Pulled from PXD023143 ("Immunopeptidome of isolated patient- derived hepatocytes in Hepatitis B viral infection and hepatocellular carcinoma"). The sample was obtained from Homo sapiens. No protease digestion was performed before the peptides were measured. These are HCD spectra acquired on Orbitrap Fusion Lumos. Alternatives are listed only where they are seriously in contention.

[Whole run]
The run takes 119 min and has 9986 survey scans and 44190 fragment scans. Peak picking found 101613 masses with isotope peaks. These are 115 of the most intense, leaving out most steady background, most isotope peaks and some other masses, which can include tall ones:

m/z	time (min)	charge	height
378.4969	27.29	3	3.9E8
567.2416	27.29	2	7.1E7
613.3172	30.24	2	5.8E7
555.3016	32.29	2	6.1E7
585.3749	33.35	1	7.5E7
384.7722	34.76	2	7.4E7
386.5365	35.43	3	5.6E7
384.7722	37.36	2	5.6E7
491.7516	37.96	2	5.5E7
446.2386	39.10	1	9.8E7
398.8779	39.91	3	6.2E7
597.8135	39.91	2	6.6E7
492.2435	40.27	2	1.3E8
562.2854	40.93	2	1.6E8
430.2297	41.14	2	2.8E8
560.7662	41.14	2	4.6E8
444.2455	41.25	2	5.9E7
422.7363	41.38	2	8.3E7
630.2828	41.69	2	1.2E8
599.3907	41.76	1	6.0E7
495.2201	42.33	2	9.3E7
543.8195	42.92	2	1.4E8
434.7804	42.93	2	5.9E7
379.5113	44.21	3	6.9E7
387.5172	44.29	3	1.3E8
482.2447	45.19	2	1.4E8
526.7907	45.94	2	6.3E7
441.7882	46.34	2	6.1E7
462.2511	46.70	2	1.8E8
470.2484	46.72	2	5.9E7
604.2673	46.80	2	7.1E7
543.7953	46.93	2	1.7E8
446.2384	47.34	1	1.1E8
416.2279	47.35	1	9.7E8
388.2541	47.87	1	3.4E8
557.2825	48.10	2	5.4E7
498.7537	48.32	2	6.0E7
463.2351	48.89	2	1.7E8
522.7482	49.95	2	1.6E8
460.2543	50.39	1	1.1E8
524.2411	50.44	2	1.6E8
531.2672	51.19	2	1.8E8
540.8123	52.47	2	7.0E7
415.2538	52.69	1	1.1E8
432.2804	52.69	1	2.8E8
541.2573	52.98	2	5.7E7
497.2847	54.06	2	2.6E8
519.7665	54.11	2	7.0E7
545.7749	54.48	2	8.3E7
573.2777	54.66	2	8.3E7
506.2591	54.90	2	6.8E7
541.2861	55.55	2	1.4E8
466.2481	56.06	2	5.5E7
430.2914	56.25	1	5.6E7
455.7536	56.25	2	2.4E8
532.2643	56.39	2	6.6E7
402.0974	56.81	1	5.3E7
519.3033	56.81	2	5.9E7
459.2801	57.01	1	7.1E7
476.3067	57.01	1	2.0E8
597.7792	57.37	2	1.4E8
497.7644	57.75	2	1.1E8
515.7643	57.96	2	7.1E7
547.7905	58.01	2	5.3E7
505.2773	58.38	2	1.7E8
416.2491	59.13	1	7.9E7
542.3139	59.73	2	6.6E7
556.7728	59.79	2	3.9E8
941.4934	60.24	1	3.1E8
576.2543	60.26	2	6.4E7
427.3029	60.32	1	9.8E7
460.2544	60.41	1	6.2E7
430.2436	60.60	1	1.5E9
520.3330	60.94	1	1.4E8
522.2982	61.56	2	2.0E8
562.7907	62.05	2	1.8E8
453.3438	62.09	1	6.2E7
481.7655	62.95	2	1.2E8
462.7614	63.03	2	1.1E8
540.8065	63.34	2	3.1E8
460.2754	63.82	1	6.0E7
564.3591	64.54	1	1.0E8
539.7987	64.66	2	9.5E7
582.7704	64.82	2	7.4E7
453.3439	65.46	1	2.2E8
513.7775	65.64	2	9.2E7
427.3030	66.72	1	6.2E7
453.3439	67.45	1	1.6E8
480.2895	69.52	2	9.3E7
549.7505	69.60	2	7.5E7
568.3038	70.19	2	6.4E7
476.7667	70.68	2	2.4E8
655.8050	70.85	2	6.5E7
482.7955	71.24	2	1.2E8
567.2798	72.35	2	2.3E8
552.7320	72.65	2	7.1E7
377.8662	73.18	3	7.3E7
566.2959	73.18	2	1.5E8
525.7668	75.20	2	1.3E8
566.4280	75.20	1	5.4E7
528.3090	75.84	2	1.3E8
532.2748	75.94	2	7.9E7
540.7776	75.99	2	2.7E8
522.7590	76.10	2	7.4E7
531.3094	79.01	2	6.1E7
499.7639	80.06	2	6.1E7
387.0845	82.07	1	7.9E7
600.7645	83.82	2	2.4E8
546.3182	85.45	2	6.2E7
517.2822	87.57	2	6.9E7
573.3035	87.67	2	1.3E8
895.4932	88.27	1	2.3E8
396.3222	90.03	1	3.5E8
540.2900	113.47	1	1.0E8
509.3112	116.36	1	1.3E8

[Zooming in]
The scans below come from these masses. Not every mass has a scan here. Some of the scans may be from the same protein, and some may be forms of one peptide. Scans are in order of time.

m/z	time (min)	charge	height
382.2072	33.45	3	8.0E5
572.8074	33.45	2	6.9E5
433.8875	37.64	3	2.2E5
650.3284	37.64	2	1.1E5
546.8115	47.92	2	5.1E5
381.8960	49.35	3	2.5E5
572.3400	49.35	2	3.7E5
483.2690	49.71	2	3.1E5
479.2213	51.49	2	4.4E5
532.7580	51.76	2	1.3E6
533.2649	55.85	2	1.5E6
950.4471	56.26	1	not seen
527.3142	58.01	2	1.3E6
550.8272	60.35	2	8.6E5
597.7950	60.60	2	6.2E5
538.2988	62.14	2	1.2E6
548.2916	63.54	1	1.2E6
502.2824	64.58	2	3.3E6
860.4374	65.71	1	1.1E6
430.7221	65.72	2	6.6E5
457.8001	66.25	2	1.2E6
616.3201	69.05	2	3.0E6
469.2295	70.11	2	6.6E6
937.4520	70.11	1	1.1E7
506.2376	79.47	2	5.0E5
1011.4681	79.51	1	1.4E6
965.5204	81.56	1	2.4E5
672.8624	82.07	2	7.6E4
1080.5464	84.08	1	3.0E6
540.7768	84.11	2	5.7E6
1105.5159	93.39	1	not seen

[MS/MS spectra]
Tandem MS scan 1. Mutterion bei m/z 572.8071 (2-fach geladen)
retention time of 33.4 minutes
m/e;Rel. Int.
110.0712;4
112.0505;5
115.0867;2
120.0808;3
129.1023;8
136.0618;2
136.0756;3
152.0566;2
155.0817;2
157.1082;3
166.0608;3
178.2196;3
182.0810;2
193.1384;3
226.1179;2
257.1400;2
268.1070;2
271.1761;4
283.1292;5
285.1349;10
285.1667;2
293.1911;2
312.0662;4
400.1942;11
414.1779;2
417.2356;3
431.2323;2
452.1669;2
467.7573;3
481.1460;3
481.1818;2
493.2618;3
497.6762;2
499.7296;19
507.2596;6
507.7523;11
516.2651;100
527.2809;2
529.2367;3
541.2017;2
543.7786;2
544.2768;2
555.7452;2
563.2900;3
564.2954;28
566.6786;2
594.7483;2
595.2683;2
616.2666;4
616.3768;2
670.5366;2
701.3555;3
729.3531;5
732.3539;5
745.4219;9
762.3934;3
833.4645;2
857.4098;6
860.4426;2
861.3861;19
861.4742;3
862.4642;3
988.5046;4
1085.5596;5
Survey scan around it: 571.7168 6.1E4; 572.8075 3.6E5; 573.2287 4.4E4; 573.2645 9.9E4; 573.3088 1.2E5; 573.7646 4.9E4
Interpreted peaks:
m/z 271.1761: y2-NH3
m/z 285.1667: b2
m/z 400.1942: b3
m/z 507.2596: b8++
m/z 529.2367: b4
m/z 564.2954: precursor-NH3++
m/z 616.2666: b5
m/z 616.3768: y5
m/z 701.3555: a6
m/z 729.3531: b6
m/z 745.4219: y6
m/z 857.4098: b7
m/z 860.4426: y7
m/z 988.5046: y8
Sequence: RQDESIQRI [99%]

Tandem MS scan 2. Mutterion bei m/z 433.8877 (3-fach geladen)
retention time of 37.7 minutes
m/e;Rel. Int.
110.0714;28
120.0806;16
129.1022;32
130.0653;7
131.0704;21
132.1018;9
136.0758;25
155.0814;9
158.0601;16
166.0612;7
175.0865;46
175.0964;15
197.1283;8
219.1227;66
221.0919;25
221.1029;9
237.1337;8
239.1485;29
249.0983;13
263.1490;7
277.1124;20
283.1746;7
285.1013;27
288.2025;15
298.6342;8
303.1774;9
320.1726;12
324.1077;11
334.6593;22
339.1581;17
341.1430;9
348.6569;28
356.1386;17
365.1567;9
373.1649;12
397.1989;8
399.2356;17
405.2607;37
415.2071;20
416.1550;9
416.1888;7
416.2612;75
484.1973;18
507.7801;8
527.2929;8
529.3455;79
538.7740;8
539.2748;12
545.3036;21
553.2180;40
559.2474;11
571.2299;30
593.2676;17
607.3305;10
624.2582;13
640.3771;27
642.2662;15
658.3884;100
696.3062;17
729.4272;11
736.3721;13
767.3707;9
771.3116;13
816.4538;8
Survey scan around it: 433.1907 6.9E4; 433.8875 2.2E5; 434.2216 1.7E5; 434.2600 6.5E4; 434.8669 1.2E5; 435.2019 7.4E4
Interpreted peaks:
m/z 110.0714: imm. H
m/z 132.1018: y1
m/z 221.1029: b2-CH4SO
m/z 277.1124: b5-H2O++
m/z 285.1013: b2
m/z 288.2025: y2
m/z 356.1386: b3
m/z 399.2356: y3-NH3
m/z 416.2612: y3
m/z 484.1973: b4
m/z 527.2929: int(ELQR)
m/z 529.3455: y4
m/z 553.2180: b5-H2O
m/z 571.2299: b5
m/z 624.2582: b6-H2O
m/z 640.3771: y5-H2O
m/z 642.2662: b6
m/z 658.3884: y5
m/z 729.4272: y6
m/z 771.3116: b7
m/z 816.4538: y7
Sequence: M[Oxidation]HAQSAELQRL [99%]

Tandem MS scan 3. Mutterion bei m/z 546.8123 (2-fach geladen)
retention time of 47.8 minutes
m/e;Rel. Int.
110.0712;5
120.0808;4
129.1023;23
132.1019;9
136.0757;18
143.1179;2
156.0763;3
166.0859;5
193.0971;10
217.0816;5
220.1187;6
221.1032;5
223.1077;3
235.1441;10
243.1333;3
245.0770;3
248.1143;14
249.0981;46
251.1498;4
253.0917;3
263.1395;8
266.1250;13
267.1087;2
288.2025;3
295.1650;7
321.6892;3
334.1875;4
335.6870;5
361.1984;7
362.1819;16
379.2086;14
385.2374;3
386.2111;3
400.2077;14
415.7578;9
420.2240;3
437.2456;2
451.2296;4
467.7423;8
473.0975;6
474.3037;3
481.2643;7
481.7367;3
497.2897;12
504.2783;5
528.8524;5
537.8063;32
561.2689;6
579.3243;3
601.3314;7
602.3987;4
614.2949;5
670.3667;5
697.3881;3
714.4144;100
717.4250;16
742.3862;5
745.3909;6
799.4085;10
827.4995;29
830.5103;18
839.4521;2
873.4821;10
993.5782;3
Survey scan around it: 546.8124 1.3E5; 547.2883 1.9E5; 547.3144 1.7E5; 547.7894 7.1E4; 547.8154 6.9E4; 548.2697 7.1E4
Interpreted peaks:
m/z 110.0712: imm. H
m/z 132.1019: y1
m/z 217.0816: int(SE)
m/z 248.1143: b2-H2O
m/z 249.0981: b2-NH3
m/z 251.1498: int(HL)
m/z 266.1250: b2
m/z 288.2025: y2
m/z 361.1984: b3-H2O
m/z 362.1819: b3-NH3
m/z 379.2086: b3
m/z 481.2643: b8++
m/z 504.2783: y4
m/z 537.8063: precursor-H2O++
m/z 697.3881: y6-NH3
m/z 714.4144: y6
m/z 827.4995: y7
Sequence: QHLPLSERI [99%]
Probably co-isolated: GYKAIHEYL (2+, m/z 547.29): y2 295.1650, b4 420.2240, y4 561.2689, b6 670.3667, y6 745.3909, b7 799.4085, y7 873.4821

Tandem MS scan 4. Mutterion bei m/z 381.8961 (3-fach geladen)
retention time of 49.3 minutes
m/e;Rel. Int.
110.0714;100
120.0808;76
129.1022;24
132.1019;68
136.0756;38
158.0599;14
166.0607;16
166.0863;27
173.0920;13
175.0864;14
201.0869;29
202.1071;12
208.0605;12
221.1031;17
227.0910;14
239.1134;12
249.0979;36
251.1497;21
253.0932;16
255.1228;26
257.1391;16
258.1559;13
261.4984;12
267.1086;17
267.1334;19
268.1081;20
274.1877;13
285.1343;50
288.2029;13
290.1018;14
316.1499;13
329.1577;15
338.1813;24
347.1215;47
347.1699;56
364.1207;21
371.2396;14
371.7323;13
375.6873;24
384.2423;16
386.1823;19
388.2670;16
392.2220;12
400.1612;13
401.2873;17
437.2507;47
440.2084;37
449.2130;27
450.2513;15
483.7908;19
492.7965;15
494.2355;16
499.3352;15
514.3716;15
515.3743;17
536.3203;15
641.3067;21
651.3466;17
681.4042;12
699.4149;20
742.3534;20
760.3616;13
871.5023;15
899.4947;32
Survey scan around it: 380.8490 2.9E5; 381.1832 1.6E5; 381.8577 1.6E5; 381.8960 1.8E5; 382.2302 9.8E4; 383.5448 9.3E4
Interpreted peaks:
m/z 132.1019: y1
m/z 258.1559: b2
m/z 371.2396: b3
m/z 450.2513: b8++
m/z 499.3352: b4
m/z 681.4042: b6-H2O
m/z 699.4149: b6
m/z 871.5023: a8
m/z 899.4947: b8
Sequence: TRLKAEAELL [90%]

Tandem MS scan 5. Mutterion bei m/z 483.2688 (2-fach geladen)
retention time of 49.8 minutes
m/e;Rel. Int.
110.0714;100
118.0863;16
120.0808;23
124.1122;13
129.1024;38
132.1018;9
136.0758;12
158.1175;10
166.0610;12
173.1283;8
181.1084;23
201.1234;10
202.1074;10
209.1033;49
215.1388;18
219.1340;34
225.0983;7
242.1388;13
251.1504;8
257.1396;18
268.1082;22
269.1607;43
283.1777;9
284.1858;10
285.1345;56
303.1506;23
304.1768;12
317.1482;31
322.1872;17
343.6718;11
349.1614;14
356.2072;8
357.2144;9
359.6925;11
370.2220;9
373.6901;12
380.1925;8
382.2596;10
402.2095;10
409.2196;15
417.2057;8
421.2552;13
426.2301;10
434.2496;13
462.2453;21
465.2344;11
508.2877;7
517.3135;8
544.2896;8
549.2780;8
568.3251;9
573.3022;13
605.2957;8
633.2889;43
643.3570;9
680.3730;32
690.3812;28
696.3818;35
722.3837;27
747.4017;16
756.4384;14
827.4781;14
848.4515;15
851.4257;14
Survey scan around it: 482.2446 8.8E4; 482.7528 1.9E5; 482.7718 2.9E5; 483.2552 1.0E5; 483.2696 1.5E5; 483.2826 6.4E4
Interpreted peaks:
m/z 118.0863: y1
m/z 120.0808: imm. F
m/z 201.1234: y2-H2O
m/z 219.1340: y2
m/z 517.3135: b5
m/z 747.4017: b7
m/z 848.4515: b8
Sequence: KFLGATETV [90%]
Probably co-isolated: HAIVFQHI (2+, m/z 482.77): y1 132.1018, b2 209.1033, y2 269.1607, b3 322.1872, b4 421.2552, y4 544.2896, b5 568.3251, y5 643.3570, b6 696.3818, y6 756.4384, y7 827.4781

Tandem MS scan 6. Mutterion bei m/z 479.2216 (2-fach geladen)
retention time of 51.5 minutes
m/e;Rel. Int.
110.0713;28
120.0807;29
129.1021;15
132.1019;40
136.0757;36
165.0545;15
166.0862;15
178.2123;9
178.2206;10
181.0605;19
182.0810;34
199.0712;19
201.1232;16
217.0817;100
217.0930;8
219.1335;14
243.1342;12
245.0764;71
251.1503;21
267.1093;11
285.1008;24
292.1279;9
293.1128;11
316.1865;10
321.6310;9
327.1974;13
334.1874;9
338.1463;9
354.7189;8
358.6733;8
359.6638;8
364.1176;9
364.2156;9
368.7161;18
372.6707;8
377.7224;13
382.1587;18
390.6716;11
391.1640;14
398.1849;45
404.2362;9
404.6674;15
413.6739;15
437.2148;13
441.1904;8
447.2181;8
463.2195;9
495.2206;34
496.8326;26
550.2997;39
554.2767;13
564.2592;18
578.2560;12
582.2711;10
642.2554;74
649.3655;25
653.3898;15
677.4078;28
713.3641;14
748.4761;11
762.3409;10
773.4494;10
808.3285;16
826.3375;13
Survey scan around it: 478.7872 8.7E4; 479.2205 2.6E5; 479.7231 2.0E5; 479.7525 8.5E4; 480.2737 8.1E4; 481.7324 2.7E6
Interpreted peaks:
m/z 110.0713: imm. H
m/z 132.1019: y1
m/z 201.1232: y2-H2O
m/z 217.0817: a2
m/z 219.1335: y2
m/z 245.0764: b2
m/z 316.1865: y3
m/z 321.6310: b5++
m/z 398.1849: int(LHM[Oxidation])
m/z 404.6674: b7-H2O++
m/z 413.6739: b7++
m/z 447.2181: precursor-CH4SO++
m/z 463.2195: y4
m/z 495.2206: b4
m/z 578.2560: b5-CH4SO
m/z 582.2711: y5-H2O
m/z 642.2554: b5
m/z 713.3641: y6
m/z 762.3409: b7-CH4SO
m/z 808.3285: b7-H2O
m/z 826.3375: b7
Sequence: DELHM[Oxidation]PSL [99%]
Probably co-isolated: HEAVLVQY (2+, m/z 479.75): y1 182.0810, b2 267.1093, b3 338.1463, b4 437.2148, b5 550.2997, b6 649.3655

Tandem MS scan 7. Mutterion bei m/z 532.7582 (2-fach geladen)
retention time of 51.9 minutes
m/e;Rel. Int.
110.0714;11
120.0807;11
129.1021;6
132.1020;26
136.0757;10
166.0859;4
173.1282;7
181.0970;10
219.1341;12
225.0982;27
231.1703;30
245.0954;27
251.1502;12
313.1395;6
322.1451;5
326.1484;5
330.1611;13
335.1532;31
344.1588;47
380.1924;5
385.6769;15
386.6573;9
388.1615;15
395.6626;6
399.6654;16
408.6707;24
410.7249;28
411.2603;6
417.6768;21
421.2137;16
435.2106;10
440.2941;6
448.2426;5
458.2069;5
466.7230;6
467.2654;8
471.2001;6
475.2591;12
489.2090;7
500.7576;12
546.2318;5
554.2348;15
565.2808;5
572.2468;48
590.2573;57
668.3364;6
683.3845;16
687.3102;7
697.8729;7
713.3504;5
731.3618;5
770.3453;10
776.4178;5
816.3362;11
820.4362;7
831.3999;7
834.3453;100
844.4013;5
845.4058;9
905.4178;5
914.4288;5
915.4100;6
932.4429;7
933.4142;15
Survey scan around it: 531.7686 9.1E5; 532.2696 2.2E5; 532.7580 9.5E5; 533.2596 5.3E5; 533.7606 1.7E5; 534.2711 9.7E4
Interpreted peaks:
m/z 110.0714: imm. H
m/z 132.1020: y1
m/z 136.0757: imm. Y
m/z 225.0982: b2
m/z 231.1703: y2
m/z 245.0954: int(PM[Oxidation])
m/z 335.1532: b6-H2O++
m/z 344.1588: b6++
m/z 388.1615: b3
m/z 408.6707: b7-H2O++
m/z 411.2603: y4-CH4SO
m/z 417.6768: b7++
m/z 458.2069: b8-H2O++
m/z 471.2001: b4-H2O
m/z 475.2591: y4
m/z 489.2090: b4
m/z 500.7576: precursor-CH4SO++
m/z 572.2468: b5-H2O
m/z 590.2573: b5
m/z 687.3102: b6
m/z 770.3453: b7-CH4SO
m/z 776.4178: y7-CH4SO
m/z 816.3362: b7-H2O
m/z 834.3453: b7
m/z 905.4178: a8
m/z 915.4100: b8-H2O
m/z 933.4142: b8
Sequence: SHYTTPM[Oxidation]VL [99%]

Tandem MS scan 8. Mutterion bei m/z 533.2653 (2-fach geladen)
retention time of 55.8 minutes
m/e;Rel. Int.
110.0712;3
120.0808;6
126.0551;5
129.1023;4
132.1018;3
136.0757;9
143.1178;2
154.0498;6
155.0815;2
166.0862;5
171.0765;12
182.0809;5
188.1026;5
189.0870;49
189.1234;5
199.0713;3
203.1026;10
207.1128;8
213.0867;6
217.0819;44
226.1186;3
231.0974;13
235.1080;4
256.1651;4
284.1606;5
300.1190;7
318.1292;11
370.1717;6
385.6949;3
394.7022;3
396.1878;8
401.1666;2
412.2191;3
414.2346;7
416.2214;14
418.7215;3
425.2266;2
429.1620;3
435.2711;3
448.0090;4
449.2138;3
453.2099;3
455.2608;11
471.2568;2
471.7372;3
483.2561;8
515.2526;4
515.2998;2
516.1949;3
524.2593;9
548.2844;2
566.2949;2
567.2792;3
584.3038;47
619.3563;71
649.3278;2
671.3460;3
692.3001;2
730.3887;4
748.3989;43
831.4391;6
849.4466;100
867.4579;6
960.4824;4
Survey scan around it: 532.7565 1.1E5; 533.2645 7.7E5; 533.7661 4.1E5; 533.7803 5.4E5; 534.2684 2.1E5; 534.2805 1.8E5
Interpreted peaks:
m/z 120.0808: imm. F
m/z 166.0862: y1
m/z 189.0870: a2
m/z 199.0713: b2-H2O
m/z 203.1026: int(ET-CO)
m/z 213.0867: int(ET-H2O)
m/z 217.0819: b2
m/z 231.0974: int(ET)
m/z 300.1190: b3-H2O
m/z 318.1292: b3
m/z 416.2214: y7-H2O++
m/z 425.2266: y7++
m/z 429.1620: b4-H2O
m/z 435.2711: y3
m/z 515.2998: y4-NH3
m/z 516.1949: b5-H2O
m/z 524.2593: precursor-H2O++
m/z 619.3563: y5
m/z 730.3887: y6-H2O
m/z 748.3989: y6
m/z 831.4391: y7-H2O
m/z 849.4466: y7
m/z 960.4824: y8-H2O
Sequence: SETESPRLF [99%]

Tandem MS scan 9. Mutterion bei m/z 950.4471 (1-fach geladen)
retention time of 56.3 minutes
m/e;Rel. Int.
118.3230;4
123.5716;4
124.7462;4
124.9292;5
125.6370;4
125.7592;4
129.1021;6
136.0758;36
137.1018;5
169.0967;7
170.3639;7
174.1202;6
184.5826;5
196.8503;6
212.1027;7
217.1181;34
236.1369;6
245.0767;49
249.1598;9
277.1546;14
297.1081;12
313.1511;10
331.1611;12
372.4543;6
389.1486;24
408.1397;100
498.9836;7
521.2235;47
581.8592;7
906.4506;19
Interpreted peaks:
m/z 136.0758: imm. Y
m/z 212.1027: int(NP)
m/z 217.1181: y2
m/z 245.0767: b2
m/z 249.1598: int(YL-CO)
m/z 277.1546: int(YL)
m/z 313.1511: y3-H2O
m/z 331.1611: y3
m/z 408.1397: b3
m/z 521.2235: b4
Sequence: DEYLVNPT [99%]

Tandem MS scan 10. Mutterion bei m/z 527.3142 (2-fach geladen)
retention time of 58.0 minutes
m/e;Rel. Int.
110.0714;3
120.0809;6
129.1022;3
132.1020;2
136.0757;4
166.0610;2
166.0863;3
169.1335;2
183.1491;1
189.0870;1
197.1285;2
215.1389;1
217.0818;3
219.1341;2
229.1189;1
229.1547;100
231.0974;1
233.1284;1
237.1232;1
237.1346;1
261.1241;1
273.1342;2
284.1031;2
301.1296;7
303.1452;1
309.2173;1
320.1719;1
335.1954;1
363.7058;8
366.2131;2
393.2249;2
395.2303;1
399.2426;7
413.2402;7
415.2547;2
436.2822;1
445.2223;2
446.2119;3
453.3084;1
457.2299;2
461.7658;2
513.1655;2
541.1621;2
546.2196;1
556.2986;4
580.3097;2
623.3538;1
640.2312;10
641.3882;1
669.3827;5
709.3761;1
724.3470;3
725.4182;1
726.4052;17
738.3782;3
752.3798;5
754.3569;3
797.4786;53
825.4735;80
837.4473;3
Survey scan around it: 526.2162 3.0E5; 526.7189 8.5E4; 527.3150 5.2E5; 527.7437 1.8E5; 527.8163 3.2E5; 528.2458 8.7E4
Interpreted peaks:
m/z 110.0714: imm. H
m/z 132.1020: y1
m/z 136.0757: imm. Y
m/z 169.1335: int(VP-CO)
m/z 197.1285: int(VP)
m/z 229.1547: y2
m/z 237.1346: int(HV)
m/z 303.1452: b2-NH3
m/z 320.1719: b2
m/z 335.1954: b5++
m/z 363.7058: b6++
m/z 413.2402: b7++
m/z 457.2299: b3
m/z 461.7658: b8++
m/z 556.2986: b4
m/z 641.3882: a5
m/z 669.3827: b5
m/z 709.3761: b6-NH3
m/z 726.4052: b6
m/z 797.4786: a7
m/z 825.4735: b7
Sequence: YRHVLGVPL [99%]

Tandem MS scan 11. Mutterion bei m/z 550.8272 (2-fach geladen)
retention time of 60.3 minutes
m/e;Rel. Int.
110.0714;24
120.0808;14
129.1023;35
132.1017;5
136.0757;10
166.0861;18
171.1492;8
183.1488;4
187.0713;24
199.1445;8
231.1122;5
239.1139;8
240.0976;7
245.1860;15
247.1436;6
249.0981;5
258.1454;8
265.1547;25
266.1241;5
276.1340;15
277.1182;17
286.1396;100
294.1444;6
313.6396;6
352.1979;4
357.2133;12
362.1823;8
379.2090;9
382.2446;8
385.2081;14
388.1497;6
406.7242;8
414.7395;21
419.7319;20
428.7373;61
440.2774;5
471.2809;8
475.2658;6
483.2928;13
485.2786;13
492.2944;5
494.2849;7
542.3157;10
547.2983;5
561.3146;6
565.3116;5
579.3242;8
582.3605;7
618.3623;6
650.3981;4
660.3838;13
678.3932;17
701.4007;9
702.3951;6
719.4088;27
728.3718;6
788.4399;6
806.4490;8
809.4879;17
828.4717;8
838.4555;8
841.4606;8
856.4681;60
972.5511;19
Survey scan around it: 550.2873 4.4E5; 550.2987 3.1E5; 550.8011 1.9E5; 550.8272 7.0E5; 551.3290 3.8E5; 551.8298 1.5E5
Interpreted peaks:
m/z 110.0714: imm. H
m/z 132.1017: y1
m/z 136.0757: imm. Y
m/z 245.1860: y2
m/z 352.1979: int(THI)
m/z 382.2446: y3
m/z 419.7319: b7-H2O++
m/z 428.7373: b7++
m/z 483.2928: y4
m/z 485.2786: b8++
m/z 542.3157: precursor-NH3++
m/z 582.3605: y5
m/z 618.3623: b5
m/z 701.4007: b6-H2O
m/z 719.4088: b6
m/z 809.4879: y7
m/z 828.4717: a7
m/z 838.4555: b7-H2O
m/z 856.4681: b7
m/z 972.5511: y8
Sequence: KYNLVTHIL [99%]
Probably co-isolated: QHILSVQQF (2+, m/z 550.30): y1 166.0861, b2 266.1241, y2 294.1444, b3 379.2090, b4 492.2944, b5 579.3242, b6 678.3932, b7 806.4490

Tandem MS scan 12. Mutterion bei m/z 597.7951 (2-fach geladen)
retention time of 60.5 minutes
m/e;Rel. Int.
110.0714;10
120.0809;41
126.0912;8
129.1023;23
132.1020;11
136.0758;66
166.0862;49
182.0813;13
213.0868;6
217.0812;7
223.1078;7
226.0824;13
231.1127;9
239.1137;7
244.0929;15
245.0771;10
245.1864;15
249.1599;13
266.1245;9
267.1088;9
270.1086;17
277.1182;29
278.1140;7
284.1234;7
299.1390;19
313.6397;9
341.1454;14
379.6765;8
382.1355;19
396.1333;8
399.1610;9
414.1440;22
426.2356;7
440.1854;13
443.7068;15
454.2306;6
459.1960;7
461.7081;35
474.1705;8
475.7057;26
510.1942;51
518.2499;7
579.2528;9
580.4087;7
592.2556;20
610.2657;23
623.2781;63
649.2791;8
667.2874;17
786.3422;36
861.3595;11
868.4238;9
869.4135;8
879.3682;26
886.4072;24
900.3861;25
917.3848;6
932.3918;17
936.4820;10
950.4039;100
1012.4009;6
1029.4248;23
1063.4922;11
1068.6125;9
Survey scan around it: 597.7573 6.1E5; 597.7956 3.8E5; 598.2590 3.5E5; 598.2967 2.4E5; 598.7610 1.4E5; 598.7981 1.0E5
Interpreted peaks:
m/z 110.0714: imm. H
m/z 132.1020: y1
m/z 239.1137: a2
m/z 245.1864: y2
m/z 267.1088: b2
m/z 270.1086: int(GPD)
m/z 284.1234: int(PDA)
m/z 341.1454: int(GPDA)
m/z 396.1333: b3-H2O
m/z 414.1440: b3
m/z 440.1854: b8++
m/z 475.7057: b9++
m/z 592.2556: b5-H2O
m/z 610.2657: b5
m/z 649.2791: b6-H2O
m/z 667.2874: b6
m/z 861.3595: b8-H2O
m/z 879.3682: b8
m/z 886.4072: b9-CH4SO
m/z 932.3918: b9-H2O
m/z 950.4039: b9
m/z 1063.4922: b10
Sequence: EHM[Oxidation]PVGPDAIL [99%]

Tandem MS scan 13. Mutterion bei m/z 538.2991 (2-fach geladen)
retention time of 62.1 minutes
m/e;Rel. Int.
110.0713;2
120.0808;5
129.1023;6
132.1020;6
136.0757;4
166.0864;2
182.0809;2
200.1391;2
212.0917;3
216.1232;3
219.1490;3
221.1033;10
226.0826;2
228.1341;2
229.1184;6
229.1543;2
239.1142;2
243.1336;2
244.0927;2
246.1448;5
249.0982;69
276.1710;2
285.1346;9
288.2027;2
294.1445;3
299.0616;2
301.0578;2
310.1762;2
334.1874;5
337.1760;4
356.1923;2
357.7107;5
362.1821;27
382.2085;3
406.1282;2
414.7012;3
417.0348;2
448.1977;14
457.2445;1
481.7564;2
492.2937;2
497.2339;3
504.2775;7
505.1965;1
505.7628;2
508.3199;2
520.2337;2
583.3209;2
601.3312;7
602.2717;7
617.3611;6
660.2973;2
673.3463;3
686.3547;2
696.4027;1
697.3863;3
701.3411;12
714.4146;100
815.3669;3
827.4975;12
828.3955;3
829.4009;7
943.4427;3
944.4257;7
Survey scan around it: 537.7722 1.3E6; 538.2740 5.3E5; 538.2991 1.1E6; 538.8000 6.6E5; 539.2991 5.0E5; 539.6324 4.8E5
Relative to scan 3, this peptide measures about 17.03 Da lighter. Shared peaks include scan 3's y1, y2, y4, y6 and y7. Moved by the same mass: scan 3's b2 to 249.0982, b3 to 362.1821.
Interpreted peaks:
m/z 110.0713: imm. H
m/z 132.1020: y1
m/z 221.1033: a2
m/z 249.0982: b2
m/z 288.2027: y2
m/z 334.1874: a3
m/z 357.7107: y6++
m/z 362.1821: b3
m/z 504.2775: y4
m/z 583.3209: int(PLSER)
m/z 617.3611: y5
m/z 696.4027: y6-H2O
m/z 697.3863: y6-NH3
m/z 714.4146: y6
m/z 827.4975: y7
Sequence: [Gln->pyro-Glu]-QHLPLSERI [99%]

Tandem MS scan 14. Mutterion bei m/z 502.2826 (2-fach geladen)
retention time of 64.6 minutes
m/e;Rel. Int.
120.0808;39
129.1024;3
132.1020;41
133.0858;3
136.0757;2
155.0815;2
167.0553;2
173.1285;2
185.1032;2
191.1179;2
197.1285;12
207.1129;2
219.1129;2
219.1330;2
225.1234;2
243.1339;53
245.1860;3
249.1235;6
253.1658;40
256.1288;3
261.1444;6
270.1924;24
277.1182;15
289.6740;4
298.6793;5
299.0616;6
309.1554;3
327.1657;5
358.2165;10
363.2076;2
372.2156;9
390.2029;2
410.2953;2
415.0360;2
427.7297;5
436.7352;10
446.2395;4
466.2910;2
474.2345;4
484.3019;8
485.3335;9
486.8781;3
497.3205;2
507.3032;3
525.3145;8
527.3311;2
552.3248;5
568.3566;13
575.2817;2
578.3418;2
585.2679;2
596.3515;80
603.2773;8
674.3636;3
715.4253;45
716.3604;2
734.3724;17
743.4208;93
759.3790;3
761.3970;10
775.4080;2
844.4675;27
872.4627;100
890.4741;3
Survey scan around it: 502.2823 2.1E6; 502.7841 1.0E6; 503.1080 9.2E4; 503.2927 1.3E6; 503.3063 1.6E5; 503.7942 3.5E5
Interpreted peaks:
m/z 120.0808: imm. F
m/z 132.1020: y1
m/z 155.0815: int(PG)
m/z 191.1179: int(AF-CO)
m/z 219.1129: int(AF)
m/z 243.1339: y2-H2O
m/z 249.1235: int(FE-CO)
m/z 253.1658: b2-NH3
m/z 256.1288: int(PGT)
m/z 261.1444: y2
m/z 270.1924: b2
m/z 277.1182: int(FE)
m/z 289.6740: b6-H2O++
m/z 298.6793: b6++
m/z 327.1657: int(PGTA)
m/z 363.2076: b7-H2O++
m/z 372.2156: b7++
m/z 390.2029: y3-H2O
m/z 427.7297: b8-H2O++
m/z 436.7352: b8++
m/z 474.2345: int(PGTAF)
m/z 497.3205: a5
m/z 507.3032: b5-H2O
m/z 525.3145: b5
m/z 568.3566: a6
m/z 578.3418: b6-H2O
m/z 596.3515: b6
m/z 603.2773: int(PGTAFE)
m/z 715.4253: a7
m/z 716.3604: y7-H2O
m/z 734.3724: y7
m/z 743.4208: b7
m/z 844.4675: a8
m/z 872.4627: b8
m/z 890.4741: y8
Sequence: IRPGTAFEL [99%]

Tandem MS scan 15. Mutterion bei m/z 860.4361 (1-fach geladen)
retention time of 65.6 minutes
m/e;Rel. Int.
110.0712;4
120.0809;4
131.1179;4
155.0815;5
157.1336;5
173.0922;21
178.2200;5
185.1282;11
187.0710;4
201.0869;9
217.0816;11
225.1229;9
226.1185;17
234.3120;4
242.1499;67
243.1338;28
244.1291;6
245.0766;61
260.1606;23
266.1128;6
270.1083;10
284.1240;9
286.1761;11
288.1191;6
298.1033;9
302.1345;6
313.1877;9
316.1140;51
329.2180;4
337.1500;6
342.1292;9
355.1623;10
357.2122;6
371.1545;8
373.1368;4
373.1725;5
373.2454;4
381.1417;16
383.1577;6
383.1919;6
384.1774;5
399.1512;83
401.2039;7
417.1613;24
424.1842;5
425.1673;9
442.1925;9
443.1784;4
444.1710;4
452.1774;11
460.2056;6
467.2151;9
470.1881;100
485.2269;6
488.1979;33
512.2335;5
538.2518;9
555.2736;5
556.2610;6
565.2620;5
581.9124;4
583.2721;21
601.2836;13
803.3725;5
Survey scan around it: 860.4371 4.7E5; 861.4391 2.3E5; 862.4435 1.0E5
Interpreted peaks:
m/z 155.0815: int(AT-H2O)
m/z 157.1336: int(AL-CO)
m/z 173.0922: int(AT)
m/z 185.1282: int(AL)
m/z 201.0869: int(EA)
m/z 217.0816: a2
m/z 226.1185: int(ATA-H2O)
m/z 242.1499: y2-H2O
m/z 244.1291: int(ATA)
m/z 245.0766: b2
m/z 260.1606: y2
m/z 284.1240: int(EAT-H2O)
m/z 286.1761: int(TAL)
m/z 288.1191: a3
m/z 302.1345: int(EAT)
m/z 313.1877: int(ALQ)
m/z 316.1140: b3
m/z 357.2122: int(ATAL)
m/z 373.1725: int(EATA)
m/z 373.2454: y3
m/z 399.1512: b4-H2O
m/z 417.1613: b4
m/z 460.2056: a5
m/z 470.1881: b5-H2O
m/z 488.1979: b5
m/z 583.2721: b6-H2O
m/z 601.2836: b6
Sequence: DEATALQL [99%]

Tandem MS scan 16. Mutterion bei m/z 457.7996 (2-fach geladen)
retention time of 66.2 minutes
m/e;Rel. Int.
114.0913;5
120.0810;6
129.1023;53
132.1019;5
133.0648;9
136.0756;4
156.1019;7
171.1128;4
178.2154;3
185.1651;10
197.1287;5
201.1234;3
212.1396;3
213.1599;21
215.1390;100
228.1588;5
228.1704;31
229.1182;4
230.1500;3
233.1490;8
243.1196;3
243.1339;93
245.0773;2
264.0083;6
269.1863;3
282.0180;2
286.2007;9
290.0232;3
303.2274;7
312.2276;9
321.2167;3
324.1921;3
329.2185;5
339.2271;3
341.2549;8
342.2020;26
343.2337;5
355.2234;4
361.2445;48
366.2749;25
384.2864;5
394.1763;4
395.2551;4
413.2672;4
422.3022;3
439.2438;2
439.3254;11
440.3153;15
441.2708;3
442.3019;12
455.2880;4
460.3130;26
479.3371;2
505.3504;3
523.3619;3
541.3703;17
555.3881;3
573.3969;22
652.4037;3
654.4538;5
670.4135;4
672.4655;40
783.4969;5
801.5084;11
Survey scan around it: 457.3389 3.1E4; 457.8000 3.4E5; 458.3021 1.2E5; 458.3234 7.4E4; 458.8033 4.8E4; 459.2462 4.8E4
Interpreted peaks:
m/z 114.0913: y1-H2O
m/z 132.1019: y1
m/z 185.1651: int(VL-CO)
m/z 201.1234: int(EV-CO)
m/z 212.1396: int(KT-H2O)
m/z 213.1599: int(VL)
m/z 215.1390: a2
m/z 228.1704: int(VK)
m/z 229.1182: int(EV)
m/z 230.1500: int(KT)
m/z 233.1490: y2
m/z 243.1339: b2
m/z 312.2276: int(VLV)
m/z 324.1921: b3-H2O
m/z 329.2185: int(VKT)
m/z 341.2549: int(LVK)
m/z 342.2020: b3
m/z 343.2337: y3-H2O
m/z 361.2445: y3
m/z 441.2708: int(EVLV)
m/z 442.3019: y4-H2O
m/z 455.2880: b4
m/z 460.3130: y4
m/z 555.3881: y5-H2O
m/z 573.3969: y5
m/z 654.4538: y6-H2O
m/z 672.4655: y6
m/z 783.4969: b7
m/z 801.5084: y7
Sequence: LEVLVKTL [99%]

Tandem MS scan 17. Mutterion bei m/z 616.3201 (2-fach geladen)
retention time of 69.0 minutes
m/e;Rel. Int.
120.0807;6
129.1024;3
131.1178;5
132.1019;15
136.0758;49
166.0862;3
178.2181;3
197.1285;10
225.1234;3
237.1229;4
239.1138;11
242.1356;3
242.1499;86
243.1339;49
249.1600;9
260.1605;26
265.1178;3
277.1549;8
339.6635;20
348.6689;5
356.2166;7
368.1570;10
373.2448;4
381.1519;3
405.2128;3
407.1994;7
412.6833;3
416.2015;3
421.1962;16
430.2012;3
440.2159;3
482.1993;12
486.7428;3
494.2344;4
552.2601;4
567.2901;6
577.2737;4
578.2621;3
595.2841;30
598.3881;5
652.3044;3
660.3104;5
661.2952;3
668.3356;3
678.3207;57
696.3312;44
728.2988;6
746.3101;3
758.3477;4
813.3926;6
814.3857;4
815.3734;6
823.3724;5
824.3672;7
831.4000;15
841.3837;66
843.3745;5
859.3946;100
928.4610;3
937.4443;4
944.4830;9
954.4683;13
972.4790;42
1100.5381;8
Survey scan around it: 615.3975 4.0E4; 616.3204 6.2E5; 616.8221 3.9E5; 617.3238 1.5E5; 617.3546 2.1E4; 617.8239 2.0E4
Interpreted peaks:
m/z 132.1019: y1
m/z 136.0758: imm. Y
m/z 237.1229: int(TY-CO)
m/z 239.1138: b2
m/z 242.1499: y2-H2O
m/z 243.1339: y2-NH3
m/z 249.1600: int(YL-CO)
m/z 260.1605: y2
m/z 265.1178: int(TY)
m/z 277.1549: int(YL)
m/z 339.6635: b6-H2O++
m/z 348.6689: b6++
m/z 356.2166: y3-NH3
m/z 368.1570: b3
m/z 373.2448: y3
m/z 381.1519: int(HEN)
m/z 405.2128: int(YLQ)
m/z 421.1962: b7-H2O++
m/z 430.2012: b7++
m/z 482.1993: b4
m/z 486.7428: b8++
m/z 494.2344: int(HENL)
m/z 567.2901: a5
m/z 577.2737: b5-H2O
m/z 578.2621: b5-NH3
m/z 595.2841: b5
m/z 668.3356: a6
m/z 678.3207: b6-H2O
m/z 696.3312: b6
m/z 831.4000: a7
m/z 841.3837: b7-H2O
m/z 859.3946: b7
m/z 944.4830: a8
m/z 954.4683: b8-H2O
m/z 972.4790: b8
m/z 1100.5381: b9
Sequence: THENLTYLQL [99%]

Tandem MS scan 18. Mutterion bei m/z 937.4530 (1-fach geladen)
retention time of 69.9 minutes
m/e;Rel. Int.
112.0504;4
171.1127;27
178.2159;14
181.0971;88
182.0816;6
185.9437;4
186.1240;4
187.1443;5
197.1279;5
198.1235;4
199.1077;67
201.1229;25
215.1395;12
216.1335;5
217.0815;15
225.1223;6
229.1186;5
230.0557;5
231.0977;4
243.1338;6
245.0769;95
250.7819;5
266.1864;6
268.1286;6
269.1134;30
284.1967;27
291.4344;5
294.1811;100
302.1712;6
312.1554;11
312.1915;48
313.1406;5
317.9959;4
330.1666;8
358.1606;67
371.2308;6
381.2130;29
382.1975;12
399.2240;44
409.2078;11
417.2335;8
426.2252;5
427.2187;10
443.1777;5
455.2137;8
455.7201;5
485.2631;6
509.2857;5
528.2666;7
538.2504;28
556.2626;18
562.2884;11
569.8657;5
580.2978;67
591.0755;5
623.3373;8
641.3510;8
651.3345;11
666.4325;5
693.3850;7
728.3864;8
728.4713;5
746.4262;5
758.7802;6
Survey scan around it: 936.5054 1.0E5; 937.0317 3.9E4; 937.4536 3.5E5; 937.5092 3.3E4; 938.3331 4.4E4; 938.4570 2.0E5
Interpreted peaks:
m/z 182.0816: y1
m/z 217.0815: a2
m/z 245.0769: b2
m/z 269.1134: y2
m/z 294.1811: int(LPT-H2O)
m/z 302.1712: int(TIS)
m/z 312.1915: int(LPT)
m/z 330.1666: a3
m/z 358.1606: b3
m/z 382.1975: y3
m/z 399.2240: int(PTIS)
m/z 427.2187: a4
m/z 455.2137: b4
m/z 528.2666: a5
m/z 538.2504: b5-H2O
m/z 556.2626: b5
m/z 562.2884: y5-H2O
m/z 580.2978: y5
m/z 651.3345: b6-H2O
m/z 693.3850: y6
Sequence: DELPTISY [99%]

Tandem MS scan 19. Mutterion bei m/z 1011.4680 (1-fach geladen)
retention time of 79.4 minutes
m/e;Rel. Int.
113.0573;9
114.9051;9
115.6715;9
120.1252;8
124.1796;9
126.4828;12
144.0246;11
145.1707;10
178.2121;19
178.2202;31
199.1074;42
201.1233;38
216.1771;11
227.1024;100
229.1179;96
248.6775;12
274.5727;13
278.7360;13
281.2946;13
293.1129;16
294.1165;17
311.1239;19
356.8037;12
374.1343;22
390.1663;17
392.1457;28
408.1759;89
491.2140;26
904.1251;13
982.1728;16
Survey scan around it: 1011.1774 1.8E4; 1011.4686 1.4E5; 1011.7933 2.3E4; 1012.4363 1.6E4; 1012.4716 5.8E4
Interpreted peaks:
m/z 201.1233: a2
m/z 229.1179: b2
m/z 293.1129: y2-H2O
m/z 311.1239: y2
m/z 374.1343: int(EFD-H2O)
m/z 390.1663: y3-H2O
m/z 392.1457: int(EFD)
m/z 408.1759: y3
m/z 491.2140: b4
Sequence: VEFDLPEY [98%]

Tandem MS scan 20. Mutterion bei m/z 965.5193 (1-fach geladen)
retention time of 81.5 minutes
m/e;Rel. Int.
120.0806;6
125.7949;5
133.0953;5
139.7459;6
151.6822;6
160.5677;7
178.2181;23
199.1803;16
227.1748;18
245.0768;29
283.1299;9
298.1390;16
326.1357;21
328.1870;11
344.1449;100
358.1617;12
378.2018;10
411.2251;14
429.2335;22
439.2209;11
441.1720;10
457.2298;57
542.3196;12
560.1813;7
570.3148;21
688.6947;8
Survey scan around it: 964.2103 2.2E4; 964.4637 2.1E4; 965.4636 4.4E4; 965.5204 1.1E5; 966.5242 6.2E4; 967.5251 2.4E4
Interpreted peaks:
m/z 199.1803: int(II-CO)
m/z 227.1748: int(II)
m/z 245.0768: b2
m/z 283.1299: y2
m/z 328.1870: int(DVI)
m/z 344.1449: b3
m/z 378.2018: y3-H2O
m/z 429.2335: a4
m/z 439.2209: b4-H2O
m/z 457.2298: b4
m/z 542.3196: a5
m/z 570.3148: b5
Sequence: EDVIILTY [99%]

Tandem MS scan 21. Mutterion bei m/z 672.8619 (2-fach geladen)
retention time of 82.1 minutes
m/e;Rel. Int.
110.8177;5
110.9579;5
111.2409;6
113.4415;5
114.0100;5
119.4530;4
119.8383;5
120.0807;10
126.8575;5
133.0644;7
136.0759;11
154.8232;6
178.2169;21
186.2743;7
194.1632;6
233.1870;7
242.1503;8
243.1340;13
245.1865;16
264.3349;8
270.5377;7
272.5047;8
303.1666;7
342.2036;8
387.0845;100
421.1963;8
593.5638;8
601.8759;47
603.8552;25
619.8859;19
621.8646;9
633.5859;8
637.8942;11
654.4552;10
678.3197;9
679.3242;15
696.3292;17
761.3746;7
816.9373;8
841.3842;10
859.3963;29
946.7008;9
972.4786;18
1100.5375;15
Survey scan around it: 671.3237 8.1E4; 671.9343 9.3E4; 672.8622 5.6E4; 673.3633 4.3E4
Compared with scan 17, this peptide measures about 113.08 Da heavier. Recurring here: scan 17's b6, b7, b8 and b9. Shifted by that mass: scan 17's y1 to 245.1865 (y2 here).
Interpreted peaks:
m/z 136.0759: imm. Y
m/z 245.1865: y2
m/z 421.1963: b7-H2O++
m/z 678.3197: b6-H2O
m/z 696.3292: b6
m/z 841.3842: b7-H2O
m/z 859.3963: b7
m/z 972.4786: b8
m/z 1100.5375: b9
Sequence: THENLTYLQLL [90%]

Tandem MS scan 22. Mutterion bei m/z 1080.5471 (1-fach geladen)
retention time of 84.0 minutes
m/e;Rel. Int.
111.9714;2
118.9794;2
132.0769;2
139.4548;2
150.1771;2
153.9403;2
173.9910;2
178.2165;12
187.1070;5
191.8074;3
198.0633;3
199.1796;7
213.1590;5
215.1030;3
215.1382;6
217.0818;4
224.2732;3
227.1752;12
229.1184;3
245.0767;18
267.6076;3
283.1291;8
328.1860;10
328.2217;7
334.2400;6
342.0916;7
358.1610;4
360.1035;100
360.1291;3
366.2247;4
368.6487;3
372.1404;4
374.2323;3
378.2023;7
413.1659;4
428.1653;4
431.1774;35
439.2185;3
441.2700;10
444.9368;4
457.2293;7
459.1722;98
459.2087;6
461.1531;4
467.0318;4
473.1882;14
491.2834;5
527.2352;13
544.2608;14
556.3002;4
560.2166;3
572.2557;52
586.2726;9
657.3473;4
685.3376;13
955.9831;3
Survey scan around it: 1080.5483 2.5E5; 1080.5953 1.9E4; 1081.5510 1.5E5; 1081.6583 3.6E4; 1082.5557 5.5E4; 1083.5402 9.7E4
Compared with scan 20, this peptide measures about 115.03 Da heavier. Recurring here: scan 20's y2. Shifted by that mass: that scan's b2 to 360.1035 (b3 here), b3 to 459.1722 (b4 here), b4 to 572.2557 (b5 here), b5 to 685.3376 (b6 here).
Interpreted peaks:
m/z 187.1070: int(DV-CO)
m/z 199.1796: int(II-CO)
m/z 213.1590: int(VI)
m/z 215.1030: int(DV)
m/z 215.1382: int(LT)
m/z 217.0818: a2
m/z 227.1752: int(II)
m/z 245.0767: b2
m/z 283.1291: y2
m/z 328.1860: int(DVI)
m/z 328.2217: int(ILT)
m/z 360.1035: b3
m/z 378.2023: y3-H2O
m/z 431.1774: a4
m/z 441.2700: int(DVII)
m/z 457.2293: int(EDVI)
m/z 459.1722: b4
m/z 491.2834: y4-H2O
m/z 544.2608: a5
m/z 572.2557: b5
m/z 657.3473: a6
m/z 685.3376: b6
Sequence: DEDVIILTY [99%]

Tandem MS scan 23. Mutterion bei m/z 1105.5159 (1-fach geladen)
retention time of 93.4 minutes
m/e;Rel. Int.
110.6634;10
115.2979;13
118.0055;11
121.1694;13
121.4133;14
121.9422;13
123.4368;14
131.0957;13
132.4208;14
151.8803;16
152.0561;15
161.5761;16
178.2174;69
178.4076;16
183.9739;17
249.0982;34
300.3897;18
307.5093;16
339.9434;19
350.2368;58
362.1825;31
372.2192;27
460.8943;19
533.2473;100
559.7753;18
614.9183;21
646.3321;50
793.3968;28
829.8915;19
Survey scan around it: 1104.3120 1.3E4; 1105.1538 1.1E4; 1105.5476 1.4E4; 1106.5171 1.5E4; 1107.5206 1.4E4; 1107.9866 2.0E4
Interpreted peaks:
m/z 249.0982: b2
m/z 362.1825: b3
m/z 533.2473: b5
m/z 646.3321: b6
m/z 793.3968: b7
Sequence: [Gln->pyro-Glu]-QHIGNIFM[Oxidation]F [99%]

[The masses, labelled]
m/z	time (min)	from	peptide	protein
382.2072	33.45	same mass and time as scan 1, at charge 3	RQDESIQRI	ZER1
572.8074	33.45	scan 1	RQDESIQRI	ZER1
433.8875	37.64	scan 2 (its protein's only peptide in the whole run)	M[Oxidation]HAQSAELQRL	ATN1 (or a close relative) (rests on one peptide)
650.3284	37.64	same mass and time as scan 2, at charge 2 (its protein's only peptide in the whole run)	M[Oxidation]HAQSAELQRL	ATN1 (or a close relative) (rests on one peptide)
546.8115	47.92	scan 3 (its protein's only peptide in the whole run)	QHLPLSERI	HNRNPUL1 (rests on one peptide)
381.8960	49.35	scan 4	TRLKAEAELL	PLEC
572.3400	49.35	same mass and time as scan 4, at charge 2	TRLKAEAELL	PLEC
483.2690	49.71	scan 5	KFLGATETV	SLC2A2
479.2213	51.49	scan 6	DELHM[Oxidation]PSL	TIPRL
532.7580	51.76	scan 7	SHYTTPM[Oxidation]VL	BAG6
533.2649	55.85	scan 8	SETESPRLF	SULT2A1
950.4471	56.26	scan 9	DEYLVNPT	ZER1
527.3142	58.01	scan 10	YRHVLGVPL	SLC2A2
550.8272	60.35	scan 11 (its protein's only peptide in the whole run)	KYNLVTHIL	ZNF710 (or a close relative) (rests on one peptide)
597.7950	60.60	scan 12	EHM[Oxidation]PVGPDAIL	BAG6
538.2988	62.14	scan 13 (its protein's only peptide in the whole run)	[Gln->pyro-Glu]-QHLPLSERI	HNRNPUL1 (rests on one peptide)
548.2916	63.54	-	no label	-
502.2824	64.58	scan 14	IRPGTAFEL	PLEC
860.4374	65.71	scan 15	DEATALQL	PLEC
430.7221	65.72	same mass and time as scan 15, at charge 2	DEATALQL	PLEC
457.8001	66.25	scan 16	LEVLVKTL	BAG6
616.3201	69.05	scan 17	THENLTYLQL	PLEC (or a close relative)
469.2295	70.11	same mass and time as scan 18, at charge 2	DELPTISY	SLC2A2
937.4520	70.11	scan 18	DELPTISY	SLC2A2
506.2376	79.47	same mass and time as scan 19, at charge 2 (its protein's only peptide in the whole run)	VEFDLPEY	SNX30 (rests on one peptide)
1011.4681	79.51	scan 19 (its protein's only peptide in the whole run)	VEFDLPEY	SNX30 (rests on one peptide)
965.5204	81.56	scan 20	EDVIILTY	SULT2A1
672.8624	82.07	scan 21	THENLTYLQLL	PLEC (or a close relative)
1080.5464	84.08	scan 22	DEDVIILTY	SULT2A1
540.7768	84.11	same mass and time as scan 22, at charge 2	DEDVIILTY	SULT2A1
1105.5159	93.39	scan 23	[Gln->pyro-Glu]-QHIGNIFM[Oxidation]F	TMX2

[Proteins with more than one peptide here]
- Scans 1 and 9: 2 peptides of Protein zer-1 homolog (ZER1, Q7Z7L7). These scans cover residues 154-161 and 490-498 of its 766 residues.
- Scans 4, 14, 15, 17 and 21: 5 peptides of Plectin (PLEC, Q15149). These scans cover residues 2460-2469, 2995-3005, 4041-4048 and 4095-4103 of its 4684 residues. 2 of the peptides could also come from a close relative.
- Scans 5, 10 and 18: 3 peptides of Solute carrier family 2, facilitated glucose transporter member 2 (SLC2A2, P11168). These scans cover residues 42-50, 65-72 and 516-524 of its 524 residues.
- Scans 7, 12 and 16: 3 peptides of Large proline-rich protein BAG6 (BAG6, P46379). These scans cover residues 17-24, 362-370 and 927-937 of its 1132 residues.
- Scans 8, 20 and 22: 3 peptides of Sulfotransferase 2A1 (SULT2A1, Q06520). These scans cover residues 34-42 and 88-96 of its 285 residues.